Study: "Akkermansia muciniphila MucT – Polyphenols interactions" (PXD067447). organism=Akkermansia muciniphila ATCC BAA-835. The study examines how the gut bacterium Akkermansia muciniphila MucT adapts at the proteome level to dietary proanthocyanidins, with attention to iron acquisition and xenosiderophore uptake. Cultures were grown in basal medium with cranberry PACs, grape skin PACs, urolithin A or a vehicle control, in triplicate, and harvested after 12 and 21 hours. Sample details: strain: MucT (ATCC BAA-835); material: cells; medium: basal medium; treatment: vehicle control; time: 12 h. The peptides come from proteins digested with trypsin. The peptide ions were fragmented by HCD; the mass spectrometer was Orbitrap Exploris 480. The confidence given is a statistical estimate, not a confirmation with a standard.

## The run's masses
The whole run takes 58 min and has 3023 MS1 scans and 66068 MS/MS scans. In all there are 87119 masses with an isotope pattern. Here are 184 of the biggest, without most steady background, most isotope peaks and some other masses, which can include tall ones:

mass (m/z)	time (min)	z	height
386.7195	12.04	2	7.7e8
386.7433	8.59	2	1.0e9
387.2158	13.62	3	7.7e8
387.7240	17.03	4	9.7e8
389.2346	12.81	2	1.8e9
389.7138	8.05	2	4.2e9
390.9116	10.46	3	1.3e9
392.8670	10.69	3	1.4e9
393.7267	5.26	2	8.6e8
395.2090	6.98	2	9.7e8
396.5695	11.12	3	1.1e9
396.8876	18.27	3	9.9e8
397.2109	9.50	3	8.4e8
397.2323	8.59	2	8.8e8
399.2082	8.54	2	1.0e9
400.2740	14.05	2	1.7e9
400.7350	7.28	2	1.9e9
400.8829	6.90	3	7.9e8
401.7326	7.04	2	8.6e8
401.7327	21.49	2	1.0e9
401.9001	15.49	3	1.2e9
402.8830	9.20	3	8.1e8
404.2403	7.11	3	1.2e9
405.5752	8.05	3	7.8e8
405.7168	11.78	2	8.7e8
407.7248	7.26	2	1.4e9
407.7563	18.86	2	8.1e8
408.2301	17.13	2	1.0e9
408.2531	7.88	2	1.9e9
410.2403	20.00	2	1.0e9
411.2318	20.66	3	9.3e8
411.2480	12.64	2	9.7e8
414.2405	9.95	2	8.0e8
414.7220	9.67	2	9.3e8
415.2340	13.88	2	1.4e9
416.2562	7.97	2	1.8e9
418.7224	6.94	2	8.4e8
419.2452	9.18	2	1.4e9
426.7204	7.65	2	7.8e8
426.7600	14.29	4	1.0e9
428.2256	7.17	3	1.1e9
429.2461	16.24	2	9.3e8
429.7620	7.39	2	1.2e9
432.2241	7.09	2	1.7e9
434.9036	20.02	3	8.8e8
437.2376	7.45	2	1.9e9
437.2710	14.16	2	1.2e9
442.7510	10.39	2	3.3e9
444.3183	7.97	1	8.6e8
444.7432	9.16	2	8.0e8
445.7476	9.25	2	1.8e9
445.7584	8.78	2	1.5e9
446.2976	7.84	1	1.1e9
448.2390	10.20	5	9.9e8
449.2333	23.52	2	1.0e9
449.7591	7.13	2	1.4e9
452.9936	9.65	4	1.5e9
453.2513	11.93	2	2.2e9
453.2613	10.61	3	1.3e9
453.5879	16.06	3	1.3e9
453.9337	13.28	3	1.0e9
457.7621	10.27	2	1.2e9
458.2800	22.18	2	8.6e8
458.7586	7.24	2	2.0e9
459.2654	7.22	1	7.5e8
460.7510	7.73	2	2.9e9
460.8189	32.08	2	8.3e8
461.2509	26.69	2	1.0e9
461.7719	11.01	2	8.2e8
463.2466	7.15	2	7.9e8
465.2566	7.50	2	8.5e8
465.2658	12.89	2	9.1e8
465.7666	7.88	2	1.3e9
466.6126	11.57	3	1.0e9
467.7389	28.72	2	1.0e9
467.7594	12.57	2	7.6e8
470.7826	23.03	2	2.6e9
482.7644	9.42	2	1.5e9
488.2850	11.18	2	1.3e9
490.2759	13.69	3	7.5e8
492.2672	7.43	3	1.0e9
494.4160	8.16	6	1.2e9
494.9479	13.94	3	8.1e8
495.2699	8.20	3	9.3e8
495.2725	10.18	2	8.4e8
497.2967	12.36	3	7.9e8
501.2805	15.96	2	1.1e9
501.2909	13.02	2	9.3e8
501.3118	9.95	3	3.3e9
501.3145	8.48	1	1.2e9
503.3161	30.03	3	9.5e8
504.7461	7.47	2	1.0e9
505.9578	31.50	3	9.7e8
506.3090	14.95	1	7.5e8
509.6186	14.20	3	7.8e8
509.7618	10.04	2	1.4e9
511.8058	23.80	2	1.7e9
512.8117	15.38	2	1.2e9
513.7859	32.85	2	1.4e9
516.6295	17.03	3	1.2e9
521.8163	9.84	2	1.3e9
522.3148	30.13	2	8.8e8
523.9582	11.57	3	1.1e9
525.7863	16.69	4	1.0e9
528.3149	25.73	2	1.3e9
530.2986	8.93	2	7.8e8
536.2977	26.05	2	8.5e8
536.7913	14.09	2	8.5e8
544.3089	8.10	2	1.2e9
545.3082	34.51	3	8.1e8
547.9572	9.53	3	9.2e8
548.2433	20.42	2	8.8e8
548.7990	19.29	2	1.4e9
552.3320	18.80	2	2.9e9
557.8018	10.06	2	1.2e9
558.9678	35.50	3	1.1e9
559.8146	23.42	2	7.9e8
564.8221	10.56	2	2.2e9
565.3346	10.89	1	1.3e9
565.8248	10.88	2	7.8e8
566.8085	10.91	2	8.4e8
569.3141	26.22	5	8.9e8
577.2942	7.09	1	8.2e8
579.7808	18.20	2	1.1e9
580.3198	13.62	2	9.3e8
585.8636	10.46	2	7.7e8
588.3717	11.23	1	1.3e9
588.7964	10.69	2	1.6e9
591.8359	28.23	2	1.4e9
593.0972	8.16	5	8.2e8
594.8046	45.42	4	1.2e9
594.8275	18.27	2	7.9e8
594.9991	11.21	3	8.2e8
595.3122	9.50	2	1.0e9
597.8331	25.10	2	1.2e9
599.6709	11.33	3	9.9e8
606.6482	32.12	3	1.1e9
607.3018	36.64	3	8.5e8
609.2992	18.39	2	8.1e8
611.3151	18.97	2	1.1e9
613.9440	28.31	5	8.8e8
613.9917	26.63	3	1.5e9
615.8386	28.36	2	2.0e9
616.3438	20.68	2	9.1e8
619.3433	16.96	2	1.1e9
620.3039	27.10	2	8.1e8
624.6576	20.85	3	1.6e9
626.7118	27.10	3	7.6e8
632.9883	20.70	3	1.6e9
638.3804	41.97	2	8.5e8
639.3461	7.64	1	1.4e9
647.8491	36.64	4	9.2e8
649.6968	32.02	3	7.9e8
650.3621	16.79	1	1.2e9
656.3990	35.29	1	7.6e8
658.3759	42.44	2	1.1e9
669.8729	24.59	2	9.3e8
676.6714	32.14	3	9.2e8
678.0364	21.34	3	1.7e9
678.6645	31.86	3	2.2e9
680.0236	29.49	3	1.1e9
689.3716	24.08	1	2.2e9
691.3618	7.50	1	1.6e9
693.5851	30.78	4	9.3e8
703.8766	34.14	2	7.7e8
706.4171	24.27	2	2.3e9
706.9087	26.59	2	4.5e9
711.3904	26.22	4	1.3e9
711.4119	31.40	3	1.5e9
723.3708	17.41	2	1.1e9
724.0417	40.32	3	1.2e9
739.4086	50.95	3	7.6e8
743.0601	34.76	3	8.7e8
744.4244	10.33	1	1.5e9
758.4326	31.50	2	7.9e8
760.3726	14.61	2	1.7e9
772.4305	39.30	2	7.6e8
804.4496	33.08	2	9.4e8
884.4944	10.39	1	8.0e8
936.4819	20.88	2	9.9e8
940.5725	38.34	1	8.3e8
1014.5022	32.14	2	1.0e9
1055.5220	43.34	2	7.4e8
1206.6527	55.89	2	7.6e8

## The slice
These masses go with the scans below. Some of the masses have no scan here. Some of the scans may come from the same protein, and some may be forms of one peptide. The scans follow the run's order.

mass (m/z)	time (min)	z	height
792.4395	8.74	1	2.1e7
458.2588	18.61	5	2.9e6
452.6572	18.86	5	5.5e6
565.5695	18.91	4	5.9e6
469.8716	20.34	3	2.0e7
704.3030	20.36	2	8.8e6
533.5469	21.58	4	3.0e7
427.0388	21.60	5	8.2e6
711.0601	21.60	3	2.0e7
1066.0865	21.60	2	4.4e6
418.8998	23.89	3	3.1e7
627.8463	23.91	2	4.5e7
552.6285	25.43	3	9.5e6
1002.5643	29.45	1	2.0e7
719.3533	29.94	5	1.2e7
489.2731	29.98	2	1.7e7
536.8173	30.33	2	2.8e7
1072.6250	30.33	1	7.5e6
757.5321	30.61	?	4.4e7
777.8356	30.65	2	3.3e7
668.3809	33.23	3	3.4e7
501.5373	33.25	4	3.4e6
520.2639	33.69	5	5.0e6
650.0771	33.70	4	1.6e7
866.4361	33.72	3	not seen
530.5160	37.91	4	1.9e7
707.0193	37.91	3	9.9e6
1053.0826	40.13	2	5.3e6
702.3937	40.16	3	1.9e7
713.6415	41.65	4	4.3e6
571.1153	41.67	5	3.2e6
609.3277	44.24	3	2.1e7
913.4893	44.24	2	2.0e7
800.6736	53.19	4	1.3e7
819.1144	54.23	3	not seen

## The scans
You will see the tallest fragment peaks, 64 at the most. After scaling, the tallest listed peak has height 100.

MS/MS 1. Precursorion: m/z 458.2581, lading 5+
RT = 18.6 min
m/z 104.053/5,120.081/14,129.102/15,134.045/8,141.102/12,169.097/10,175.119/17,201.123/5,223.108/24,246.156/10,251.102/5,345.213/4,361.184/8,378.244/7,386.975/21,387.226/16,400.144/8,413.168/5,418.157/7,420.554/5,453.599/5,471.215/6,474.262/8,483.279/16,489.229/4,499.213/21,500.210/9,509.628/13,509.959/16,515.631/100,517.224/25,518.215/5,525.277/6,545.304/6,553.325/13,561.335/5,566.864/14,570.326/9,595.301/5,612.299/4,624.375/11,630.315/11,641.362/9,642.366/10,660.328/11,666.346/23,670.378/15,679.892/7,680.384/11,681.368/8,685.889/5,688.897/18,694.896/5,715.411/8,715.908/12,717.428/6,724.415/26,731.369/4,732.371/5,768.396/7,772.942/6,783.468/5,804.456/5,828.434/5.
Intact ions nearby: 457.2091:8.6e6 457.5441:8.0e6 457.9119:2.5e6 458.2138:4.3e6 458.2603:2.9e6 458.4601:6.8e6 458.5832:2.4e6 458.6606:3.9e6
Fragment ions:
141.102 int PA-CO
169.097 int PA
175.119 y1
378.244 y9^3
400.144 b4-H2O
413.168 int PAED
418.157 b4
483.279 y12^3
489.229 a5
499.213 b5-H2O
515.631 y13^3
517.224 b5
553.325 y14^3
566.864 y9^2
612.299 b6-H2O
624.375 y10^2
630.315 b6
679.892 y11-H2O^2
680.384 y11-NH3^2
688.897 y11^2
715.411 y12-H2O^2
715.908 y12-NH3^2
724.415 y12^2
772.942 y13^2
Likeliest peptide: ESSNVILPAEDGKLRPHLRR (good, 90%)
From: L-glutamate gamma-semialdehyde dehydrogenase (Amuc_2066, B2UPA5)

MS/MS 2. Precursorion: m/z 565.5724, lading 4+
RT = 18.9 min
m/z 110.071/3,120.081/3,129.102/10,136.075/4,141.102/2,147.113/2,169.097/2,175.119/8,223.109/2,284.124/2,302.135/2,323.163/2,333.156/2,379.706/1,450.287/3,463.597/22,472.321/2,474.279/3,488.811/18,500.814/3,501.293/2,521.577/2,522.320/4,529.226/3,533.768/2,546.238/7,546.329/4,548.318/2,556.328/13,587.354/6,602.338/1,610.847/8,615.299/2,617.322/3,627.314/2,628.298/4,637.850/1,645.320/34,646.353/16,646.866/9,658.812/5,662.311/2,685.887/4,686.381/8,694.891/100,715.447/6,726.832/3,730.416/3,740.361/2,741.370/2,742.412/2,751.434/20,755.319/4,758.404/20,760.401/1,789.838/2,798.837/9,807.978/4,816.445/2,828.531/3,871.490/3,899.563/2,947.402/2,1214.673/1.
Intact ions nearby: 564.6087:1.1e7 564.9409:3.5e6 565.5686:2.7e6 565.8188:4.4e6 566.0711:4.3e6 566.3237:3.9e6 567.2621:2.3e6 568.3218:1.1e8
Fragment ions:
110.071 H immonium
141.102 int PA-CO
169.097 int PA
175.119 y1
323.163 b6^2
379.706 b7^2
463.597 y12^3
488.811 y8^2
501.293 y13^3
522.320 y4
529.226 b5-NH3
546.329 y9^2
602.338 y10-NH3^2
610.847 y10^2
617.322 a6
627.314 b6-H2O
628.298 b6-NH3
637.850 y11-NH3^2
645.320 b6
685.887 y12-H2O^2
686.381 y12-NH3^2
694.891 y12^2
751.434 y13^2
758.404 b7
807.978 y14^2
871.490 b8
Likeliest peptide: KESSNVILPAEDGKLRPHLR (good, 90%)
From: L-glutamate gamma-semialdehyde dehydrogenase (Amuc_2066, B2UPA5)

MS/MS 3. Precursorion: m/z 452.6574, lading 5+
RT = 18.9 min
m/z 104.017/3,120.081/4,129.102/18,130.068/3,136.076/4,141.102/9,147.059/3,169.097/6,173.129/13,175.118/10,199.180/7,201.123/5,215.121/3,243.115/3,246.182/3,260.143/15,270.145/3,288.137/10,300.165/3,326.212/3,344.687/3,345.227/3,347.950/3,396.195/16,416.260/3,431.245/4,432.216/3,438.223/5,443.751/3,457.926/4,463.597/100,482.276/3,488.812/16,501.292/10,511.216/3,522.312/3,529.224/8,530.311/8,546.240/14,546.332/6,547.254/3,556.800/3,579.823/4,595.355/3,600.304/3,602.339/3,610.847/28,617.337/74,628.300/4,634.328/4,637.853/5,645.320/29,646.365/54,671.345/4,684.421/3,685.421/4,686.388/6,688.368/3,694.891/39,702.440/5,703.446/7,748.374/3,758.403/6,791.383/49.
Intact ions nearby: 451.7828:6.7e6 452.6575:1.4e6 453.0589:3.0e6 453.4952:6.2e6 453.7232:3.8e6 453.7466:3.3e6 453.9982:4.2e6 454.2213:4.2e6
The same neutral mass as scan 2, in a different charge state and at about the same time. Recurring here: that scan's y1, y4, y8^2, y9^2, y10^2, y12^2, y12^3 and y13^3.
Fragment ions:
141.102 int PA-CO
169.097 int PA
175.118 y1
326.212 y8^3
431.245 y11^3
463.597 y12^3
488.812 y8^2
501.292 y13^3
522.312 y4
529.224 b5-NH3
546.332 y9^2
602.339 y10-NH3^2
610.847 y10^2
628.300 b6-NH3
637.853 y11-NH3^2
645.320 b6
646.365 y11^2
694.891 y12^2
758.403 b7
Likeliest peptide: KESSNVILPAEDGKLRPHLR (firm, 99%)
From: L-glutamate gamma-semialdehyde dehydrogenase (Amuc_2066, B2UPA5)

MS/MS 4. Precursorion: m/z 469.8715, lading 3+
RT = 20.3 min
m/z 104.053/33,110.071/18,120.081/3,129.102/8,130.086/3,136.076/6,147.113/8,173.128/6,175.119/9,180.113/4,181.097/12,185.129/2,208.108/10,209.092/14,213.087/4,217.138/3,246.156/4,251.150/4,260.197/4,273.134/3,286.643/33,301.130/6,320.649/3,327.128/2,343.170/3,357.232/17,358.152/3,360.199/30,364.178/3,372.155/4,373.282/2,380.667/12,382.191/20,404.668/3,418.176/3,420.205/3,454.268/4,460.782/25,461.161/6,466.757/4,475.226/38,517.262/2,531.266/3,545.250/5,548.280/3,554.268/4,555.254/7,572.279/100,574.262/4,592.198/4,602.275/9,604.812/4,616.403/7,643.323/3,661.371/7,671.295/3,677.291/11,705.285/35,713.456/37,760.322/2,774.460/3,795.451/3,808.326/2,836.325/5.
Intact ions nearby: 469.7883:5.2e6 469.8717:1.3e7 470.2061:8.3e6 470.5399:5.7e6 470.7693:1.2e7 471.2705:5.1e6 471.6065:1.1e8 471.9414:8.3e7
Fragment ions:
104.053 M immonium
110.071 H immonium
136.076 Y immonium
175.119 y1
213.087 int PD
217.138 a2
246.156 y2
251.150 int LH
273.134 b4^2
286.643 y5^2
301.130 int HY
327.128 int PDN
343.170 y3-NH3
358.152 int HYG
360.199 y3
364.178 b3-H2O
382.191 b3
461.161 int HYGC
475.226 y4
517.262 a4
545.250 b4
554.268 y5-H2O
555.254 y5-NH3
572.279 y5
602.275 b5
677.291 a6
705.285 b6
808.326 a7
836.325 b7
Likeliest peptide: MLHYGCMPDNAR (firm, 99%)
From: L-glutamate gamma-semialdehyde dehydrogenase (Amuc_2066, B2UPA5)

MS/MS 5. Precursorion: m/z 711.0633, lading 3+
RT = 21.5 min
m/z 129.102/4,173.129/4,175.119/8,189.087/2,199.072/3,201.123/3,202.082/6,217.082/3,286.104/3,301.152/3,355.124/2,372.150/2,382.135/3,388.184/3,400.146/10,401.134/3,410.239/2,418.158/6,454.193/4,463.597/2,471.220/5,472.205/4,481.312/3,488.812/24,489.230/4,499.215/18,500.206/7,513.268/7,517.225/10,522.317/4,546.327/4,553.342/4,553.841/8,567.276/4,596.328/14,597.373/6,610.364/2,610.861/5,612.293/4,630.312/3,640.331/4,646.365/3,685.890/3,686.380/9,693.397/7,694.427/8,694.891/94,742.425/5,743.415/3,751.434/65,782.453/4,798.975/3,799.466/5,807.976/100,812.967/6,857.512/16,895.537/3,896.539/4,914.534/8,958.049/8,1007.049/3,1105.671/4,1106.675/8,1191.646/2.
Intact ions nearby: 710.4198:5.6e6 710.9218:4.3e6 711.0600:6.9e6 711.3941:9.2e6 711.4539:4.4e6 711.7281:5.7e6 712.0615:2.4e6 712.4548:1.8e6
Relative to scan 3, this peptide measures about 128.08 Da lighter. The peaks in common include that scan's y1, y4, y8^2, y9^2, y11^2 and y12^2. Moved by the same mass: scan 3's b6 to 517.225 (b5 here), b7 to 630.312 (b6 here).
Fragment ions:
175.119 y1
189.087 a2
199.072 b2-H2O
202.082 int SN
217.082 b2
286.104 b3-H2O
301.152 int SNV
388.184 int SSNV
400.146 b4-H2O
401.134 b4-NH3
418.158 b4
488.812 y8^2
489.230 a5
499.215 b5-H2O
517.225 b5
522.317 y4
546.327 y9^2
612.293 b6-H2O
630.312 b6
646.365 y11^2
685.890 y12-H2O^2
686.380 y12-NH3^2
694.891 y12^2
742.425 y13-H2O^2
751.434 y13^2
798.975 y14-H2O^2
799.466 y14-NH3^2
807.976 y14^2
857.512 y15^2
914.534 y16^2
958.049 y17^2
Likeliest peptide: ESSNVILPAEDGKLRPHLR (firm, 99%)
From: L-glutamate gamma-semialdehyde dehydrogenase (Amuc_2066, B2UPA5)
Probable second peptide in the scan: SLNPLLANPPKGAK (2+, m/z 710.42): b2 201.123, y6 597.373, y8 782.453, y9 895.537, y11 1105.671

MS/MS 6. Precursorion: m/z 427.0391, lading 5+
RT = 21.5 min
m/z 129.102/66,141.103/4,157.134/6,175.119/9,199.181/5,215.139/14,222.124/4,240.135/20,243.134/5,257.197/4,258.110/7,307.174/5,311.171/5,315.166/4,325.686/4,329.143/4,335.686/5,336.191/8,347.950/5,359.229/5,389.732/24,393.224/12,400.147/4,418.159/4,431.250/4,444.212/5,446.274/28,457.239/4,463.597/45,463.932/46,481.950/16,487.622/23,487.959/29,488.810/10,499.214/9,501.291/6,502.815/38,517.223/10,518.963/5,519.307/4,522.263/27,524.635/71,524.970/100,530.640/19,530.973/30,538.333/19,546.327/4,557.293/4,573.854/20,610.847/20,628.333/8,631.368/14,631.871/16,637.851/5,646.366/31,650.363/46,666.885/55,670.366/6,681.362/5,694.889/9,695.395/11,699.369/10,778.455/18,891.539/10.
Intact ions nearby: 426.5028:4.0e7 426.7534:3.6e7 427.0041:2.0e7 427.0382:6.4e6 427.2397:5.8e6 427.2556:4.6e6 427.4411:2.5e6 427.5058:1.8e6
Same neutral mass as scan 5, at another charge and at about the same time. Shared peaks include scan 5's b4, b5, y1, y8^2, y9^2, y11^2 and y12^2.
Fragment ions:
175.119 y1
400.147 b4-H2O
418.159 b4
431.250 y11^3
463.597 y12^3
463.932 y12^3 13C
488.810 y8^2
499.214 b5-H2O
501.291 y13^3
517.223 b5
546.327 y9^2
610.847 y10^2
637.851 y11-NH3^2
646.366 y11^2
694.889 y12^2
695.395 y12^2 13C
Likeliest peptide: ESSNVILPAEDGKLRPHLR (firm, 99%)
From: L-glutamate gamma-semialdehyde dehydrogenase (Amuc_2066, B2UPA5)
Probable second peptide in the scan: IEKADAALLKKEFAR (4+, m/z 426.50): b2 243.134, y3 393.224, b5 557.293, b6 628.333, y5 650.363, b7 699.369, y6 778.455, y7 891.539

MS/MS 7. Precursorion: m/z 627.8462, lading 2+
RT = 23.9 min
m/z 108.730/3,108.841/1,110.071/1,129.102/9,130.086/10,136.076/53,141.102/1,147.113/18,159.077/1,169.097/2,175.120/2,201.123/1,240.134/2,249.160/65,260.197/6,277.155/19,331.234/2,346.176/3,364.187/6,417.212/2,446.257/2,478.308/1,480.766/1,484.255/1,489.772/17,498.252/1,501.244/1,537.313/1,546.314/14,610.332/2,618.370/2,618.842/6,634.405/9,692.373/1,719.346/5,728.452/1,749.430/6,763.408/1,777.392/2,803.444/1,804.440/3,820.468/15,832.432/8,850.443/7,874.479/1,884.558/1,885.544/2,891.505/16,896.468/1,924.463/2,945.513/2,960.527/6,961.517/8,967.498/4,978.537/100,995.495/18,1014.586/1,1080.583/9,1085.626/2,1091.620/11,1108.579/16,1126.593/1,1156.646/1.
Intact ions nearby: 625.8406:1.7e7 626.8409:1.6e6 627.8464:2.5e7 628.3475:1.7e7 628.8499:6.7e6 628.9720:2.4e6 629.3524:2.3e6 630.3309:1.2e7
Fragment ions:
129.102 y1-H2O
130.086 y1-NH3
136.076 Y immonium
147.113 y1
159.077 int SA
201.123 int LS
249.160 a2
260.197 y2
277.155 b2
331.234 y3
346.176 b3-H2O
364.187 b3
417.212 b4-H2O
446.257 y8^2
478.308 y4
480.766 y9-H2O^2
489.772 y9^2
498.252 b9^2
537.313 y10-H2O^2
546.314 y10^2
618.842 precursor-H2O^2
634.405 y5
749.430 y6
777.392 b7
803.444 y7-NH3
820.468 y7
874.479 y8-NH3
891.505 y8
896.468 a8
924.463 b8
960.527 y9-H2O
961.517 y9-NH3
967.498 a9
978.537 y9
995.495 b9
1080.583 a10
1091.620 y10
1108.579 b10
Likeliest peptide: YLSAADRFAIK (firm, 99%)
From: L-glutamate gamma-semialdehyde dehydrogenase (Amuc_2066, B2UPA5)

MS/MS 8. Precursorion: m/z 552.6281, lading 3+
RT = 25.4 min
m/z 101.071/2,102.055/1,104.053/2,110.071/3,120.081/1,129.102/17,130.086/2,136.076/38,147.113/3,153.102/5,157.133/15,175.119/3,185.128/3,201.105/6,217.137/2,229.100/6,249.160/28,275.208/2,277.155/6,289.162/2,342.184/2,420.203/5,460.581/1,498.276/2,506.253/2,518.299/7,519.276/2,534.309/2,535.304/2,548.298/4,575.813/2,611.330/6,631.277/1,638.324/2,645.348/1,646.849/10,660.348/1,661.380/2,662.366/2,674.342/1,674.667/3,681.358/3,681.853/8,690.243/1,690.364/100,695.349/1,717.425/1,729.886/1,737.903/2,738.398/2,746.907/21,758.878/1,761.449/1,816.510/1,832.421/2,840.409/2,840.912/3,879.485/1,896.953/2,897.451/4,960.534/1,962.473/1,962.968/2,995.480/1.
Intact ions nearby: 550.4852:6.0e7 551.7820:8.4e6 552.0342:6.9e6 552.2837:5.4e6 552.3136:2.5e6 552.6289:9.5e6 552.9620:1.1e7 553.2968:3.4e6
Relative to scan 7, this peptide measures about 401.18 Da heavier. The peaks in common include scan 7's b2. Shifted by that mass, divided by the ion's charge: that scan's y1 to 548.298 (y5 here), y2 to 661.380 (y6 here), y4 to 879.485 (y8 here), y8^2 to 646.849 (y12^2 here), y9^2 to 690.364 (y13^2 here).
Fragment ions:
104.053 M immonium
120.081 F immonium
136.076 Y immonium
157.133 int AI-CO
175.119 y1
185.128 int AI
249.160 a2
277.155 b2
289.162 y3
420.203 y4
460.581 y13^3
498.276 y14^3
518.299 y9^2
548.298 y5
575.813 y10^2
611.330 y11^2
646.849 y12^2
661.380 y6
681.358 y13-H2O^2
681.853 y13-NH3^2
690.364 y13^2
737.903 y14-H2O^2
738.398 y14-NH3^2
746.907 y14^2
879.485 y8
Likeliest peptide: YLSAADRFAIKMGGR (firm, 99%)
From: L-glutamate gamma-semialdehyde dehydrogenase (Amuc_2066, B2UPA5)

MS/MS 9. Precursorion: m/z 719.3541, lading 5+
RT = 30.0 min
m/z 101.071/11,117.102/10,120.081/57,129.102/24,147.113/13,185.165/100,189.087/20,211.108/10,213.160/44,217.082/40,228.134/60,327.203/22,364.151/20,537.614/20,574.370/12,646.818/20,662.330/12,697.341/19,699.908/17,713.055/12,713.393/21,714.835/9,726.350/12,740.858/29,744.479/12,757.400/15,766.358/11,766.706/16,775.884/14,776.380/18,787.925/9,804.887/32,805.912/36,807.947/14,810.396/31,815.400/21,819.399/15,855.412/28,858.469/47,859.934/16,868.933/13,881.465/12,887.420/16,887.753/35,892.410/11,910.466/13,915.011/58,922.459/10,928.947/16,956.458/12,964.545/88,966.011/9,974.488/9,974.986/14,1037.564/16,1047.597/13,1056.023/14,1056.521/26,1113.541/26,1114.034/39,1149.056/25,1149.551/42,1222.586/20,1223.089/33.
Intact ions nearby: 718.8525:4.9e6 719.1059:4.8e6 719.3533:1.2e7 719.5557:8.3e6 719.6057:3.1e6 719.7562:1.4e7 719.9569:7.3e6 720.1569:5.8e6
Fragment ions:
101.071 a2
537.614 y14^3
726.350 b14-H2O^2
757.400 y13^2
805.912 y14^2
815.400 b8
892.410 b17^2
956.458 b18^2
Likeliest peptide: GANLAMEKVEASMHGWAQAPYGTKAQVDANYKR (tentative, 60%); none of these (tentative, 40%)
From: L-glutamate gamma-semialdehyde dehydrogenase (Amuc_2066, B2UPA5), if the peptide is right

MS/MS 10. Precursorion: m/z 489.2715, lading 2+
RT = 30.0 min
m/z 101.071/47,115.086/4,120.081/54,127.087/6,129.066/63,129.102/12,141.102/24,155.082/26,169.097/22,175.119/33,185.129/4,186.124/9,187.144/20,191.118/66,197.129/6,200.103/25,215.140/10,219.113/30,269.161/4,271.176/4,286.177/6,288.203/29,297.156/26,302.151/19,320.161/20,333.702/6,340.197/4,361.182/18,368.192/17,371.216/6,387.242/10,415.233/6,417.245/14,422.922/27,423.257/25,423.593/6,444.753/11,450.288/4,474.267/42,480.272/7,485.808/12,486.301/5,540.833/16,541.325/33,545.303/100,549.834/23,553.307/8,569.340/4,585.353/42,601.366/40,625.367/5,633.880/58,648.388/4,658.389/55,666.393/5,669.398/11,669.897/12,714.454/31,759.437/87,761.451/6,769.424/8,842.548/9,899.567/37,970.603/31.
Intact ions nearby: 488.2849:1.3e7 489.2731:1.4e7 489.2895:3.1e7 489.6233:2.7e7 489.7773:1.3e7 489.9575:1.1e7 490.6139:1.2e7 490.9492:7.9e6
Fragment ions:
120.081 F immonium
175.119 y1
191.118 a2
219.113 b2
286.177 int TLA
302.151 b3-H2O
320.161 b3
361.182 y3
371.216 y7-H2O^2
415.233 b4-H2O
444.753 y8-H2O^2
474.267 y4
480.272 precursor-H2O^2
545.303 y5
658.389 y6
759.437 y7
Likeliest peptide: AFTLALADR (good, 90%)
From: L-glutamate gamma-semialdehyde dehydrogenase (Amuc_2066, B2UPA5)
Probable second peptide in the scan: GAAPAQAGKLLAELR (3+, m/z 489.29): b2 129.066, b3 200.103, y2 288.203, b4 297.156, b5 368.192, y3 417.245, y5 601.366, y6 714.454, y7 842.548, y8 899.567, y9 970.603

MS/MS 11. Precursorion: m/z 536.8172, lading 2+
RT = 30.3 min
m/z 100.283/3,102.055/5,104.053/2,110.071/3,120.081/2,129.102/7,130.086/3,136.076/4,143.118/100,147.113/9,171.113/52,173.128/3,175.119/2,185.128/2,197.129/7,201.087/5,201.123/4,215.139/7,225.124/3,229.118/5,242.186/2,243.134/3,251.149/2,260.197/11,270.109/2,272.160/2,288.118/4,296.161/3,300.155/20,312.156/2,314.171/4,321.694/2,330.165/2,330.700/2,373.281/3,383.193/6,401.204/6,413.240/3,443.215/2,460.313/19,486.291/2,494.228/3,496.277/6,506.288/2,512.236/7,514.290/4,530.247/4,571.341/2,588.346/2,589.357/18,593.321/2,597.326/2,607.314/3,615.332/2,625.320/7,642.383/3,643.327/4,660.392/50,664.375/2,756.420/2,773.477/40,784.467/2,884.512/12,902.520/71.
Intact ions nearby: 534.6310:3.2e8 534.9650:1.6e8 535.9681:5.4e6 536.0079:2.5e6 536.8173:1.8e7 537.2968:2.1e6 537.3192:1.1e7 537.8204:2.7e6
Fragment ions:
102.055 E immonium
129.102 y1-H2O
130.086 y1-NH3
143.118 a2
147.113 y1
171.113 b2
173.128 int SI-CO
185.128 int LA
201.087 int AE
201.123 int SI
215.139 int EL-CO
225.124 int EL-H2O
229.118 int VE
242.186 y2-H2O
243.134 int EL
260.197 y2
270.109 int AES-H2O
272.160 a3
288.118 int AES
296.161 int ELA-H2O
300.155 b3
312.156 int ESI-H2O
314.171 int ELA
321.694 y6-H2O^2
330.165 int ESI
330.700 y6^2
373.281 y3
401.204 int LAES
413.240 b4
443.215 int ELAE
460.313 y4
571.341 y5-H2O
589.357 y5
642.383 y6-H2O
660.392 y6
773.477 y7
884.512 y8-H2O
902.520 y8
Likeliest peptide: AVELAESILK (firm, 99%)
From: L-glutamate gamma-semialdehyde dehydrogenase (Amuc_2066, B2UPA5)

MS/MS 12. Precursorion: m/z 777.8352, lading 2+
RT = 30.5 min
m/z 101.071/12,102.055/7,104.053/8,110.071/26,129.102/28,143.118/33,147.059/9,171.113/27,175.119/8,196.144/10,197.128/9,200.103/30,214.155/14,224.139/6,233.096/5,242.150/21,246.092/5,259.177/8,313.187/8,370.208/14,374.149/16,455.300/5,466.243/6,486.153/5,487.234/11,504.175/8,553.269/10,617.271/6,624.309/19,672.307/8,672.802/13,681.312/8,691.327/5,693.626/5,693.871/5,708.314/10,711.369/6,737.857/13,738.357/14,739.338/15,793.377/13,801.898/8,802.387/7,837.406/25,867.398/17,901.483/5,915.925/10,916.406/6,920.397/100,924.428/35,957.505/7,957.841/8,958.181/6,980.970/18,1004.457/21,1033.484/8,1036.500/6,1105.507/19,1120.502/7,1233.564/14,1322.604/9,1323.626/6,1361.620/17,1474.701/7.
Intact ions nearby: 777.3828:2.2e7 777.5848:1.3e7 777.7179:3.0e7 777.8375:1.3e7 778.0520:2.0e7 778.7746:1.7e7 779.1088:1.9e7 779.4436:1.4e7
Fragment ions:
102.055 E immonium
104.053 M immonium
175.119 y1
233.096 b2
504.175 b5-H2O
708.314 y6
920.397 y8
1033.484 y9
1120.502 y10
Likeliest peptide: MTDSSIPDMMAEAR (good, 90%)
From: L-glutamate gamma-semialdehyde dehydrogenase (Amuc_2066, B2UPA5)

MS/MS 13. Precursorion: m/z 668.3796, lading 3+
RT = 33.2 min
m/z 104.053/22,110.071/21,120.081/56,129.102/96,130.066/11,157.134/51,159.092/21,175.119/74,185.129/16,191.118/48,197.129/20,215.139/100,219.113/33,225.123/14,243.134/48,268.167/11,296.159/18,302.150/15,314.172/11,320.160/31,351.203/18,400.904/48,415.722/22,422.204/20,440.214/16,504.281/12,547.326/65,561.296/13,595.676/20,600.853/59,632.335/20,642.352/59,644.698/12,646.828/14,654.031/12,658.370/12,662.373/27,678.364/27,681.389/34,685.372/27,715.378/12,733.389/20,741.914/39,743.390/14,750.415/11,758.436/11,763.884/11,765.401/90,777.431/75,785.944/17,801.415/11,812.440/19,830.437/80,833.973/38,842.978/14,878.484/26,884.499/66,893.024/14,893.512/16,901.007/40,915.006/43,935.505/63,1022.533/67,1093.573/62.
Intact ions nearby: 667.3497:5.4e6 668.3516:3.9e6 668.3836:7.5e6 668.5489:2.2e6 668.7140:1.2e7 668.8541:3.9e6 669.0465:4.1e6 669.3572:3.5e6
Relative to scan 10, the neutral mass is about 1025.59 Da heavier. Recurring here: that scan's b2, b3 and y1.
Fragment ions:
120.081 F immonium
175.119 y1
191.118 a2
219.113 b2
302.150 b3-H2O
320.160 b3
504.281 b5
595.676 y16^3
600.853 y10^2
642.352 y6
644.698 y17^3
658.370 y11^2
662.373 precursor-H2O^3
681.389 b12^2
685.372 y12-NH3^2
741.914 y13-NH3^2
777.431 y14-NH3^2
785.944 y14^2
833.973 y15-NH3^2
884.499 y16-NH3^2
915.006 b17^2
Likeliest peptide: AFTLALADRVFRPSSPVR (good, 90%)
From: L-glutamate gamma-semialdehyde dehydrogenase (Amuc_2066, B2UPA5)
Probable second peptide in the scan: AKTWQHSSPLFWGGQMPTASELGR (4+, m/z 668.83): y5 561.296, y6 632.335, y7 733.389, y8 830.437

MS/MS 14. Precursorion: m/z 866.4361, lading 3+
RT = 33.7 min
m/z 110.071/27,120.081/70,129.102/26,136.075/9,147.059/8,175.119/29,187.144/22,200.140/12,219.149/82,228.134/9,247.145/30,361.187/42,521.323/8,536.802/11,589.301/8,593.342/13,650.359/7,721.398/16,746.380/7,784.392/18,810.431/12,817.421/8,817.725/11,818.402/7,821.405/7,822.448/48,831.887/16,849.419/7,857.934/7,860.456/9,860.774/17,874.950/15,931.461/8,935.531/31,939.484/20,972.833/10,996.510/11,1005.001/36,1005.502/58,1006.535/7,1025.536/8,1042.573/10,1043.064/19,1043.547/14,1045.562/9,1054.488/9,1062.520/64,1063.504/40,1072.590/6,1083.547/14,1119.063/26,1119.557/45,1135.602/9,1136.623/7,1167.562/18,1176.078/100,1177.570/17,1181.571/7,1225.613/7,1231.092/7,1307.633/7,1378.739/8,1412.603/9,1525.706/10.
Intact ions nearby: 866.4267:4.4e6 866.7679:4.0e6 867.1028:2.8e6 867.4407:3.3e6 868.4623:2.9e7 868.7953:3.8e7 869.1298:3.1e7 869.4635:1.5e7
Fragment ions:
110.071 H immonium
120.081 F immonium
136.075 Y immonium
175.119 y1
200.140 int NL-CO
219.149 a2
228.134 int NL
247.145 b2
361.187 b3
521.323 y4
536.802 y9^2
589.301 b5
593.342 y10^2
650.359 y5
721.398 y6
784.392 y19^3
810.431 y13^2
822.448 y7
831.887 b13^2
874.950 y14^2
935.531 y8
939.484 y15^2
1005.001 y16^2
1005.502 y16^2 13C
1062.520 y17^2
1072.590 y9
1119.063 y18^2
1119.557 y18^2 13C
1167.562 y19-NH3^2
1176.078 y19^2
1225.613 y20^2
1412.603 b11
1525.706 b12
Likeliest peptide: FVNLDMEEYRDLHLTAEAFKR (firm, 99%)
From: L-glutamate gamma-semialdehyde dehydrogenase (Amuc_2066, B2UPA5)

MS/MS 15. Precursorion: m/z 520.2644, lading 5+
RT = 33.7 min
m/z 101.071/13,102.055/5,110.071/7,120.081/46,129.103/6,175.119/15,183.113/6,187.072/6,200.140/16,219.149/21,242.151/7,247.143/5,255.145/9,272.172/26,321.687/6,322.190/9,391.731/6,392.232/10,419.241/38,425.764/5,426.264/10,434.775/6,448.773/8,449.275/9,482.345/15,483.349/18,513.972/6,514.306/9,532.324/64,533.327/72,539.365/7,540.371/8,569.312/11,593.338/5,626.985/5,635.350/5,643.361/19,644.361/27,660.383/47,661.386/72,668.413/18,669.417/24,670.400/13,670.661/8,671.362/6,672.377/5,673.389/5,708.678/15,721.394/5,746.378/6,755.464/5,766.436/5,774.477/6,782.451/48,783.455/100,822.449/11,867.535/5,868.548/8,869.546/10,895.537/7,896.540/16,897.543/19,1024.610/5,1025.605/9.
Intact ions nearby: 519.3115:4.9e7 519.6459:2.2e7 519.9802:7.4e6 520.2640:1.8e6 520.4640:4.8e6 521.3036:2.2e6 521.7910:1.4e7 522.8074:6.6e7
The same neutral mass as scan 14, in a different charge state and at about the same time. Shared peaks include that scan's b2, y1, y6, y7 and y10^2.
Fragment ions:
102.055 E immonium
110.071 H immonium
120.081 F immonium
175.119 y1
219.149 a2
247.143 b2
593.338 y10^2
708.678 y17^3
721.394 y6
746.378 y18^3
822.449 y7
Likeliest peptide: FVNLDMEEYRDLHLTAEAFKR (good, 90%)
From: L-glutamate gamma-semialdehyde dehydrogenase (Amuc_2066, B2UPA5)
Probable second peptide in the scan: LRVIGENIQLFPR (3+, m/z 518.98): y2 272.172, y3 419.241, b4 482.345, y4 532.324, b5 539.365, y5 660.383, b6 668.413, b7 782.451, b8 895.537

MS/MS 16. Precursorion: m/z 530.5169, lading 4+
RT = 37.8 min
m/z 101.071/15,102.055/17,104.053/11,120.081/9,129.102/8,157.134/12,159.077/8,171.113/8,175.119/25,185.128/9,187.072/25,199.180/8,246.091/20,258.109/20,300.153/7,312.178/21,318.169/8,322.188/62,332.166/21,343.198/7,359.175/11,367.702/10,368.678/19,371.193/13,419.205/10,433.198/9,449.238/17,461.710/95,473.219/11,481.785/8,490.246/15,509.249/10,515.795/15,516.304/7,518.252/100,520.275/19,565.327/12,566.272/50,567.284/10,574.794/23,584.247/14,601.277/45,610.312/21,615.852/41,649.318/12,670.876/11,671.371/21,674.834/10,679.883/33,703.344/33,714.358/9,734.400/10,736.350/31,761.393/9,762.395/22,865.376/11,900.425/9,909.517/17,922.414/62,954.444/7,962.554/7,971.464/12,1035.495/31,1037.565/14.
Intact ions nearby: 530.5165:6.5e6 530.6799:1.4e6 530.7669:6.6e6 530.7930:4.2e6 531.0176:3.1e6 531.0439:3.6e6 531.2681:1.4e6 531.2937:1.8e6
Fragment ions:
101.071 Q immonium
102.055 E immonium
104.053 M immonium
157.134 int AI-CO
159.077 int GE-CO
171.113 int LG
175.119 y1
185.128 int AI
187.072 int GE
246.091 b2
258.109 int GEA
300.153 int LGE
312.178 y2
359.175 b3
368.678 y6^2
371.193 int LGEA
433.198 y7^2
449.238 y3
461.710 y8^2
473.219 b4
509.249 y9-H2O^2
518.252 y9^2
520.275 y4
574.794 y10^2
584.247 b5-NH3
601.277 b5
610.312 y11^2
649.318 y5
674.834 y12^2
703.344 y13^2
714.358 b6
736.350 y6
900.425 b8
922.414 y8
954.444 b9-NH3
971.464 b9
1035.495 y9
Likeliest peptide: MNINQLGEAILGESEAHHR (firm, 99%)
From: L-glutamate gamma-semialdehyde dehydrogenase (Amuc_2066, B2UPA5)
Probable second peptide in the scan: DFRFPVQTVIRPNLDFR (4+, m/z 530.79): y2 322.188, b3 419.205, b4 566.272, y6 761.393, b6 762.395

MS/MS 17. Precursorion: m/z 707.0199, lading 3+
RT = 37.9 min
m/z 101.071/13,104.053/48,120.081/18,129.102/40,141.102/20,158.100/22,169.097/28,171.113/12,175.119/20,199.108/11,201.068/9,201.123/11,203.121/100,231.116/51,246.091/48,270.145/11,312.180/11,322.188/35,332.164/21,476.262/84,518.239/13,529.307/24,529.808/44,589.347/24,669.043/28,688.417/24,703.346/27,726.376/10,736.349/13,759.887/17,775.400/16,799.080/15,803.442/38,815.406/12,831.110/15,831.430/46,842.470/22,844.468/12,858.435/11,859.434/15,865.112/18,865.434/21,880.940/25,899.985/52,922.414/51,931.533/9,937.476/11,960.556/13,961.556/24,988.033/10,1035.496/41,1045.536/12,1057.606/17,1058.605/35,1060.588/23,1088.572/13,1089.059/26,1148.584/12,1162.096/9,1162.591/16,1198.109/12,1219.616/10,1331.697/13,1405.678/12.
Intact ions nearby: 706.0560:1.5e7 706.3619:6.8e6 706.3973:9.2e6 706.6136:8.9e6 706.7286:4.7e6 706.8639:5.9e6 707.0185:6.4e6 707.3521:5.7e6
The same neutral mass as scan 16, in a different charge state and at about the same time. Shared peaks include scan 16's b2, y1, y2, y6, y8, y9 and y13^2.
Fragment ions:
101.071 Q immonium
104.053 M immonium
175.119 y1
246.091 b2
312.180 y2
703.346 y13^2
736.349 y6
759.887 y14^2
815.406 y15-NH3^2
880.940 y16^2
922.414 y8
937.476 y17^2
1035.496 y9
1148.584 y10
1219.616 y11
1405.678 y13
Likeliest peptide: MNINQLGEAILGESEAHHR (firm, 99%)
From: L-glutamate gamma-semialdehyde dehydrogenase (Amuc_2066, B2UPA5)

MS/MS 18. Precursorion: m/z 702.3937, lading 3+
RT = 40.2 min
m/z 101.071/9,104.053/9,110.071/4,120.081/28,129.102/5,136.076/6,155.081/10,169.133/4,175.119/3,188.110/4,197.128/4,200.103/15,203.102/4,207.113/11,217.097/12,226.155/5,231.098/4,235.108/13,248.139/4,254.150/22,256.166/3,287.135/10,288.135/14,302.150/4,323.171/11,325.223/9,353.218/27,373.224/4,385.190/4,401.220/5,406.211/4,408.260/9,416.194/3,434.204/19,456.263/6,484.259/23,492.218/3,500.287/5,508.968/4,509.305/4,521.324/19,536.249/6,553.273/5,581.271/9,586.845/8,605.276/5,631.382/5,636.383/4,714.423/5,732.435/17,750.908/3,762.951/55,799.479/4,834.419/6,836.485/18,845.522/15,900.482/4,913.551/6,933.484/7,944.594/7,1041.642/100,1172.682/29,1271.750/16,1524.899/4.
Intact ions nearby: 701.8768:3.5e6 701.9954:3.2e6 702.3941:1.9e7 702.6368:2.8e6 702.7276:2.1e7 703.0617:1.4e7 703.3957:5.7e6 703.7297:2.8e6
Fragment ions:
101.071 Q immonium
104.053 M immonium
120.081 F immonium
129.102 y1-H2O
155.081 int PG
169.133 int PV-CO
197.128 int PV
200.103 int AQ
207.113 a2
217.097 b2-H2O
235.108 b2
254.150 int PGV
256.166 int GVV
287.135 int SAQ
288.135 b3-H2O
302.150 int FPG
353.218 int PGVV
401.220 int FPGV
406.211 a4
416.194 b4-H2O
434.204 b4
484.259 int PGVVM
521.324 y9^2
553.273 a5
581.271 b5
586.845 y10^2
631.382 y5
636.383 y11^2
714.423 y13^2
732.435 y6
762.951 y14^2
834.419 b8
836.485 y15^2
845.522 y7
933.484 b9
944.594 y8
1041.642 y9
1172.682 y10
1271.750 y11
1524.899 y14
Likeliest peptide: FSAQFPGVVMPVITSQLRK (firm, 99%)
From: L-glutamate gamma-semialdehyde dehydrogenase (Amuc_2066, B2UPA5)

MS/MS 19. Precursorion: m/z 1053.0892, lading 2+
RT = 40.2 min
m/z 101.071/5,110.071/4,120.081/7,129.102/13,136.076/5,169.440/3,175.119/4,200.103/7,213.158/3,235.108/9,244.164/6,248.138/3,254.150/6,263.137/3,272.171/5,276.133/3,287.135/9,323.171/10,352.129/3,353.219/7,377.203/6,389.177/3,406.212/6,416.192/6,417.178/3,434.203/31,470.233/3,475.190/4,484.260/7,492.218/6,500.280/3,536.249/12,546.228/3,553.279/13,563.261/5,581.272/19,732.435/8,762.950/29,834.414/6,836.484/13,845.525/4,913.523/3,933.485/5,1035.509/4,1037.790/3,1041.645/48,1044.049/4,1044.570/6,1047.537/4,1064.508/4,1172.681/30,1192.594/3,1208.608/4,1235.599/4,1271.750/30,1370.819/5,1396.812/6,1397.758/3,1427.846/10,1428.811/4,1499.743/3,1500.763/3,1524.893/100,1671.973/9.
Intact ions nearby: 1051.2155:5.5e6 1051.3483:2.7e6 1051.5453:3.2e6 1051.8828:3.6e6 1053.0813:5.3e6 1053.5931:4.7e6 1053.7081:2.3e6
The same neutral mass as scan 18, in a different charge state and at about the same time. The peaks in common include that scan's y6, y7, y9, y10, y11, y14, y14^2 and y15^2.
Fragment ions:
101.071 Q immonium
120.081 F immonium
129.102 y1-H2O
200.103 int AQ
213.158 int VI
235.108 b2
248.138 int QF-CO
254.150 int PGV
276.133 int QF
287.135 int SAQ
353.219 int PGVV
416.192 b4-H2O
417.178 b4-NH3
434.203 b4
484.260 int PGVVM
553.279 a5
563.261 b5-H2O
581.272 b5
732.435 y6
762.950 y14^2
834.414 b8
836.484 y15^2
845.525 y7
933.485 b9
1041.645 y9
1044.570 precursor-NH3^2
1172.681 y10
1271.750 y11
1370.819 y12
1427.846 y13
1524.893 y14
1671.973 y15
Likeliest peptide: FSAQFPGVVMPVITSQLRK (firm, 99%)
From: L-glutamate gamma-semialdehyde dehydrogenase (Amuc_2066, B2UPA5)

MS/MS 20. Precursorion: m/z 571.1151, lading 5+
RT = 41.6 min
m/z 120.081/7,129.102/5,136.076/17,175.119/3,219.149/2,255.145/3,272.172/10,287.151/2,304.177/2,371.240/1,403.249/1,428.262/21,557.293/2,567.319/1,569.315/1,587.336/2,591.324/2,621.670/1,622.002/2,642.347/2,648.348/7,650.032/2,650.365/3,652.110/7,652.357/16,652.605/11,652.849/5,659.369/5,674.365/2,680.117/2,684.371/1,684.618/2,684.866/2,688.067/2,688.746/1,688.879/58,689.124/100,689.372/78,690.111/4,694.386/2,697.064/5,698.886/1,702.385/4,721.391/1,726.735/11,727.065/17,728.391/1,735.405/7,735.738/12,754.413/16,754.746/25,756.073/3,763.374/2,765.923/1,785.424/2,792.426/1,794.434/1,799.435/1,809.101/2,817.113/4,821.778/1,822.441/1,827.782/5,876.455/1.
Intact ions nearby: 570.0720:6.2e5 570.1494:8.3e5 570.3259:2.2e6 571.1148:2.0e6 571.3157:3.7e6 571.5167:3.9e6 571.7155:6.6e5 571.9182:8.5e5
Fragment ions:
120.081 F immonium
136.076 Y immonium
175.119 y1
219.149 a2
255.145 y2-NH3
272.172 y2
371.240 y3
403.249 b3
428.262 y4
567.319 b15^3
569.315 b5-H2O
587.336 b5
591.324 y5
621.670 b16^3
622.002 b16^3 13C
642.347 b12^2
648.348 y6
659.369 b17^3
674.365 b6
694.386 y18^3
697.064 b18^3
698.886 b13^2
726.735 y19^3
727.065 y19^3 13C
728.391 y12^2
735.405 b19^3
735.738 b19^3 13C
754.413 b20^3
754.746 b20^3 13C
763.374 y7
817.113 y22^3
827.782 b22^3
876.455 y8
Likeliest peptide: VFRPSSPVRGAELFRYLLDGYGVPR (firm, 99%)
From: L-glutamate gamma-semialdehyde dehydrogenase (Amuc_2066, B2UPA5)

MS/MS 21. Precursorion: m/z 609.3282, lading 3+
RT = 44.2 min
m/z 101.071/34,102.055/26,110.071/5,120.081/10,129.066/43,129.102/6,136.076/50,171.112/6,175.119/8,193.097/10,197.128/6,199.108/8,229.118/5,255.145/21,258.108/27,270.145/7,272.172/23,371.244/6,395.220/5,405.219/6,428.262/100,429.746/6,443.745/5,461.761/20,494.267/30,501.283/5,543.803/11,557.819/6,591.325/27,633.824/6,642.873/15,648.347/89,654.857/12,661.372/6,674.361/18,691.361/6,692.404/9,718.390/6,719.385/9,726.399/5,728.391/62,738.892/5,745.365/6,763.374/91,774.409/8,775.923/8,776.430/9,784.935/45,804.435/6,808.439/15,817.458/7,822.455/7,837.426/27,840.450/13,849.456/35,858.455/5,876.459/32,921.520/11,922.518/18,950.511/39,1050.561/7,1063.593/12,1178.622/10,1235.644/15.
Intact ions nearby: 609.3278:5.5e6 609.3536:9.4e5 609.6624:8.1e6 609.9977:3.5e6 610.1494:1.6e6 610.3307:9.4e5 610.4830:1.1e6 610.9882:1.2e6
Relative to scan 20, this peptide measures about 1025.58 Da lighter. The peaks in common include that scan's y2, y3, y4, y5, y6, y7, y8 and y12^2.
Fragment ions:
101.071 a2
102.055 E immonium
120.081 F immonium
129.066 b2
136.076 Y immonium
175.119 y1
197.128 int VP
229.118 int LD
255.145 y2-NH3
258.108 b3
272.172 y2
371.244 y3
428.262 y4
591.325 y5
648.347 y6
654.857 y11^2
674.361 b6
719.385 y12-H2O^2
728.391 y12^2
745.365 y7-H2O
763.374 y7
775.923 y13-H2O^2
776.430 y13-H2O^2 13C
784.935 y13^2
837.426 b7
840.450 y14-H2O^2
849.456 y14^2
858.455 y8-H2O
876.459 y8
922.518 a8
950.511 b8
1063.593 b9
1178.622 b10
1235.644 b11
Likeliest peptide: GAELFRYLLDGYGVPR (firm, 99%)
From: L-glutamate gamma-semialdehyde dehydrogenase (Amuc_2066, B2UPA5)

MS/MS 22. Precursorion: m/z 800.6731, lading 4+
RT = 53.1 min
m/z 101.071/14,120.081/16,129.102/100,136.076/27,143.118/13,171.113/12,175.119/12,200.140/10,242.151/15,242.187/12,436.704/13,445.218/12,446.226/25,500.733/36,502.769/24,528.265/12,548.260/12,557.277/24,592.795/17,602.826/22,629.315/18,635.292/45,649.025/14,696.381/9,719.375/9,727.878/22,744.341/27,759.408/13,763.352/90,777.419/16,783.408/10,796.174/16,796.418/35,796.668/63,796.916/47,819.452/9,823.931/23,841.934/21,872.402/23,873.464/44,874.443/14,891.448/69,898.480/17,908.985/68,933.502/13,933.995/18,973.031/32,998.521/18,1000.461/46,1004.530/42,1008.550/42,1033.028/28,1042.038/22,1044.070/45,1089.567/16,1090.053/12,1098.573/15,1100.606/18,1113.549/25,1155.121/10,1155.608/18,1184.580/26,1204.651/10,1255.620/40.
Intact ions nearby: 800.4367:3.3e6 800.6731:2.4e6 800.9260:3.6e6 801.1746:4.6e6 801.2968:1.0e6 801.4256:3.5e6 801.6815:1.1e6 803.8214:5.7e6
Fragment ions:
101.071 Q immonium
143.118 int AV-CO
171.113 int AV
175.119 y1
200.140 int AK
242.151 int QL
242.187 int LK
436.704 b7^2
446.226 y8^2
500.733 b8^2
502.769 y9^2
528.265 b4
548.260 y5
557.277 b9^2
592.795 b10^2
602.826 y11^2
629.315 b5
635.292 y6
649.025 y18^3
696.381 y20^3
727.878 b13^2
744.341 b6
759.408 y14^2
763.352 y7
777.419 b14^2
796.174 precursor-H2O^4
796.418 precursor-NH3^4
796.668 precursor-NH3^4 13C
796.916 precursor-NH3^4 13C2
819.452 y23^3
823.931 y15^2
841.934 b15^2
872.402 b7
873.464 y16^2
891.448 y8
898.480 b16^2
908.985 y17^2
933.995 b17^2
973.031 y18^2
998.521 b18^2
1000.461 b8
1004.530 y9
1008.550 y19^2
1033.028 b19-H2O^2
1042.038 b19^2
1044.070 y20^2
1089.567 b20-H2O^2
1090.053 b20-NH3^2
1098.573 b20^2
1100.606 y21^2
1113.549 b9
1155.121 b21^2
1184.580 b10
1204.651 y11
1255.620 b11
Likeliest peptide: RGQWTDQQLAAKAVELAESILKQSNAGMR (firm, 99%)
From: L-glutamate gamma-semialdehyde dehydrogenase (Amuc_2066, B2UPA5)

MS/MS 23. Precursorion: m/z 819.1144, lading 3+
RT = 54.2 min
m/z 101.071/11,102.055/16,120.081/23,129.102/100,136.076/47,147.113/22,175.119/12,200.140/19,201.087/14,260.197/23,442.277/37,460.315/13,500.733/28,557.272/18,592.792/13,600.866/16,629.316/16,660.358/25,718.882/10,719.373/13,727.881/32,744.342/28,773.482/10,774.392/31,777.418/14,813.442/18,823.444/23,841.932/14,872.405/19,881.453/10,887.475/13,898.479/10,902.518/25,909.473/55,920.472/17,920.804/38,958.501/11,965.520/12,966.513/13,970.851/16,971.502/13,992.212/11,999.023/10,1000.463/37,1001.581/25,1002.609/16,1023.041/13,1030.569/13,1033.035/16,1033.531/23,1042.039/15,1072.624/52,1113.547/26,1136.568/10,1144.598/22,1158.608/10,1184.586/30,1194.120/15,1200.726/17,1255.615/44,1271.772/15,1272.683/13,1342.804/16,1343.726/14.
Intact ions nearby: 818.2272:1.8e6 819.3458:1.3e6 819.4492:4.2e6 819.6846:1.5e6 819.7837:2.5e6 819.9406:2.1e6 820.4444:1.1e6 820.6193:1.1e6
Compared with scan 22, this peptide measures about 744.34 Da lighter. The peaks in common include that scan's b10, b10^2, b11, b13^2, b14^2, b15^2, b16^2 and b19^2. Moved by the same mass, divided by the ion's charge: scan 22's y11 to 460.315 (y4 here), y18^2 to 600.866 (y11^2 here).
Fragment ions:
101.071 Q immonium
102.055 E immonium
129.102 y1-H2O
147.113 y1
200.140 int AK
201.087 int AE
260.197 y2
460.315 y4
500.733 b8^2
557.272 b9^2
592.792 b10^2
600.866 y11^2
629.316 b5
718.882 b13-H2O^2
719.373 b13-NH3^2
727.881 b13^2
744.342 b6
773.482 y7
777.418 b14^2
813.442 precursor-NH3^3
841.932 b15^2
872.405 b7
898.479 b16^2
902.518 y8
1000.463 b8
1001.581 y9
1033.035 b19-H2O^2
1033.531 b19-NH3^2
1042.039 b19^2
1072.624 y10
1113.547 b9
1184.586 b10
1200.726 y11
1255.615 b11
1271.772 y12
1342.804 y13
Likeliest peptide: RGQWTDQQLAAKAVELAESILK (firm, 99%)
From: L-glutamate gamma-semialdehyde dehydrogenase (Amuc_2066, B2UPA5)

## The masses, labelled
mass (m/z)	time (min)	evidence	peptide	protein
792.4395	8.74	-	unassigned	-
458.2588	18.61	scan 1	ESSNVILPAEDGKLRPHLRR	L-glutamate gamma-semialdehyde dehydrogenase (B2UPA5)
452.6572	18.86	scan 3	KESSNVILPAEDGKLRPHLR	L-glutamate gamma-semialdehyde dehydrogenase (B2UPA5)
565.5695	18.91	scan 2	KESSNVILPAEDGKLRPHLR	L-glutamate gamma-semialdehyde dehydrogenase (B2UPA5)
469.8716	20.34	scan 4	MLHYGCMPDNAR	L-glutamate gamma-semialdehyde dehydrogenase (B2UPA5)
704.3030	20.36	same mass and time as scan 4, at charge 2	MLHYGCMPDNAR	L-glutamate gamma-semialdehyde dehydrogenase (B2UPA5)
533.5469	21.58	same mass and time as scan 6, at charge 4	ESSNVILPAEDGKLRPHLR	L-glutamate gamma-semialdehyde dehydrogenase (B2UPA5)
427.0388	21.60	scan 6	ESSNVILPAEDGKLRPHLR	L-glutamate gamma-semialdehyde dehydrogenase (B2UPA5)
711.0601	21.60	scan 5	ESSNVILPAEDGKLRPHLR	L-glutamate gamma-semialdehyde dehydrogenase (B2UPA5)
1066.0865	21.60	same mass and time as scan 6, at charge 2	ESSNVILPAEDGKLRPHLR	L-glutamate gamma-semialdehyde dehydrogenase (B2UPA5)
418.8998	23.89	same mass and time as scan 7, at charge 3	YLSAADRFAIK	L-glutamate gamma-semialdehyde dehydrogenase (B2UPA5)
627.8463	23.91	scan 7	YLSAADRFAIK	L-glutamate gamma-semialdehyde dehydrogenase (B2UPA5)
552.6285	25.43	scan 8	YLSAADRFAIKMGGR	L-glutamate gamma-semialdehyde dehydrogenase (B2UPA5)
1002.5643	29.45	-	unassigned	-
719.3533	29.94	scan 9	GANLAMEKVEASMHGWAQAPYGTKAQVDANYKR (uncertain)	L-glutamate gamma-semialdehyde dehydrogenase (B2UPA5), if the peptide is right
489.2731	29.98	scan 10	AFTLALADR	L-glutamate gamma-semialdehyde dehydrogenase (B2UPA5)
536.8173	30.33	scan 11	AVELAESILK	L-glutamate gamma-semialdehyde dehydrogenase (B2UPA5)
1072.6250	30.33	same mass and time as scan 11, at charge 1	AVELAESILK	L-glutamate gamma-semialdehyde dehydrogenase (B2UPA5)
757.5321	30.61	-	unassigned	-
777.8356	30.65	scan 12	MTDSSIPDMMAEAR	L-glutamate gamma-semialdehyde dehydrogenase (B2UPA5)
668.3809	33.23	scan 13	AFTLALADRVFRPSSPVR	L-glutamate gamma-semialdehyde dehydrogenase (B2UPA5)
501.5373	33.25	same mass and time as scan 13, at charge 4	AFTLALADRVFRPSSPVR	L-glutamate gamma-semialdehyde dehydrogenase (B2UPA5)
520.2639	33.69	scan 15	FVNLDMEEYRDLHLTAEAFKR	L-glutamate gamma-semialdehyde dehydrogenase (B2UPA5)
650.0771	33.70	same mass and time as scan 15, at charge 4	FVNLDMEEYRDLHLTAEAFKR	L-glutamate gamma-semialdehyde dehydrogenase (B2UPA5)
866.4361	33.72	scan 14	FVNLDMEEYRDLHLTAEAFKR	L-glutamate gamma-semialdehyde dehydrogenase (B2UPA5)
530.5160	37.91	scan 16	MNINQLGEAILGESEAHHR	L-glutamate gamma-semialdehyde dehydrogenase (B2UPA5)
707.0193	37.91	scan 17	MNINQLGEAILGESEAHHR	L-glutamate gamma-semialdehyde dehydrogenase (B2UPA5)
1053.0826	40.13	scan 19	FSAQFPGVVMPVITSQLRK	L-glutamate gamma-semialdehyde dehydrogenase (B2UPA5)
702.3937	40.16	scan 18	FSAQFPGVVMPVITSQLRK	L-glutamate gamma-semialdehyde dehydrogenase (B2UPA5)
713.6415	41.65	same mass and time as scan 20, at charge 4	VFRPSSPVRGAELFRYLLDGYGVPR	L-glutamate gamma-semialdehyde dehydrogenase (B2UPA5)
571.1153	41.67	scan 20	VFRPSSPVRGAELFRYLLDGYGVPR	L-glutamate gamma-semialdehyde dehydrogenase (B2UPA5)
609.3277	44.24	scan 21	GAELFRYLLDGYGVPR	L-glutamate gamma-semialdehyde dehydrogenase (B2UPA5)
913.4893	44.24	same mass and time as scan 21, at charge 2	GAELFRYLLDGYGVPR	L-glutamate gamma-semialdehyde dehydrogenase (B2UPA5)
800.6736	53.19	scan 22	RGQWTDQQLAAKAVELAESILKQSNAGMR	L-glutamate gamma-semialdehyde dehydrogenase (B2UPA5)
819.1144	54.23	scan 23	RGQWTDQQLAAKAVELAESILK	L-glutamate gamma-semialdehyde dehydrogenase (B2UPA5)

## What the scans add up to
- Scans 1, 2, 3, 4, 5, 6, 7, 8, 10, 11, 12, 13, 14, 15, 16, 17, 18, 19, 20, 21, 22 and 23: 17 peptides of L-glutamate gamma-semialdehyde dehydrogenase (Amuc_2066, B2UPA5). These scans cover residues 1-43, 64-151, 159-177, 243-263 and 348-359 of its 1193 residues. Scan 9 may belong here too.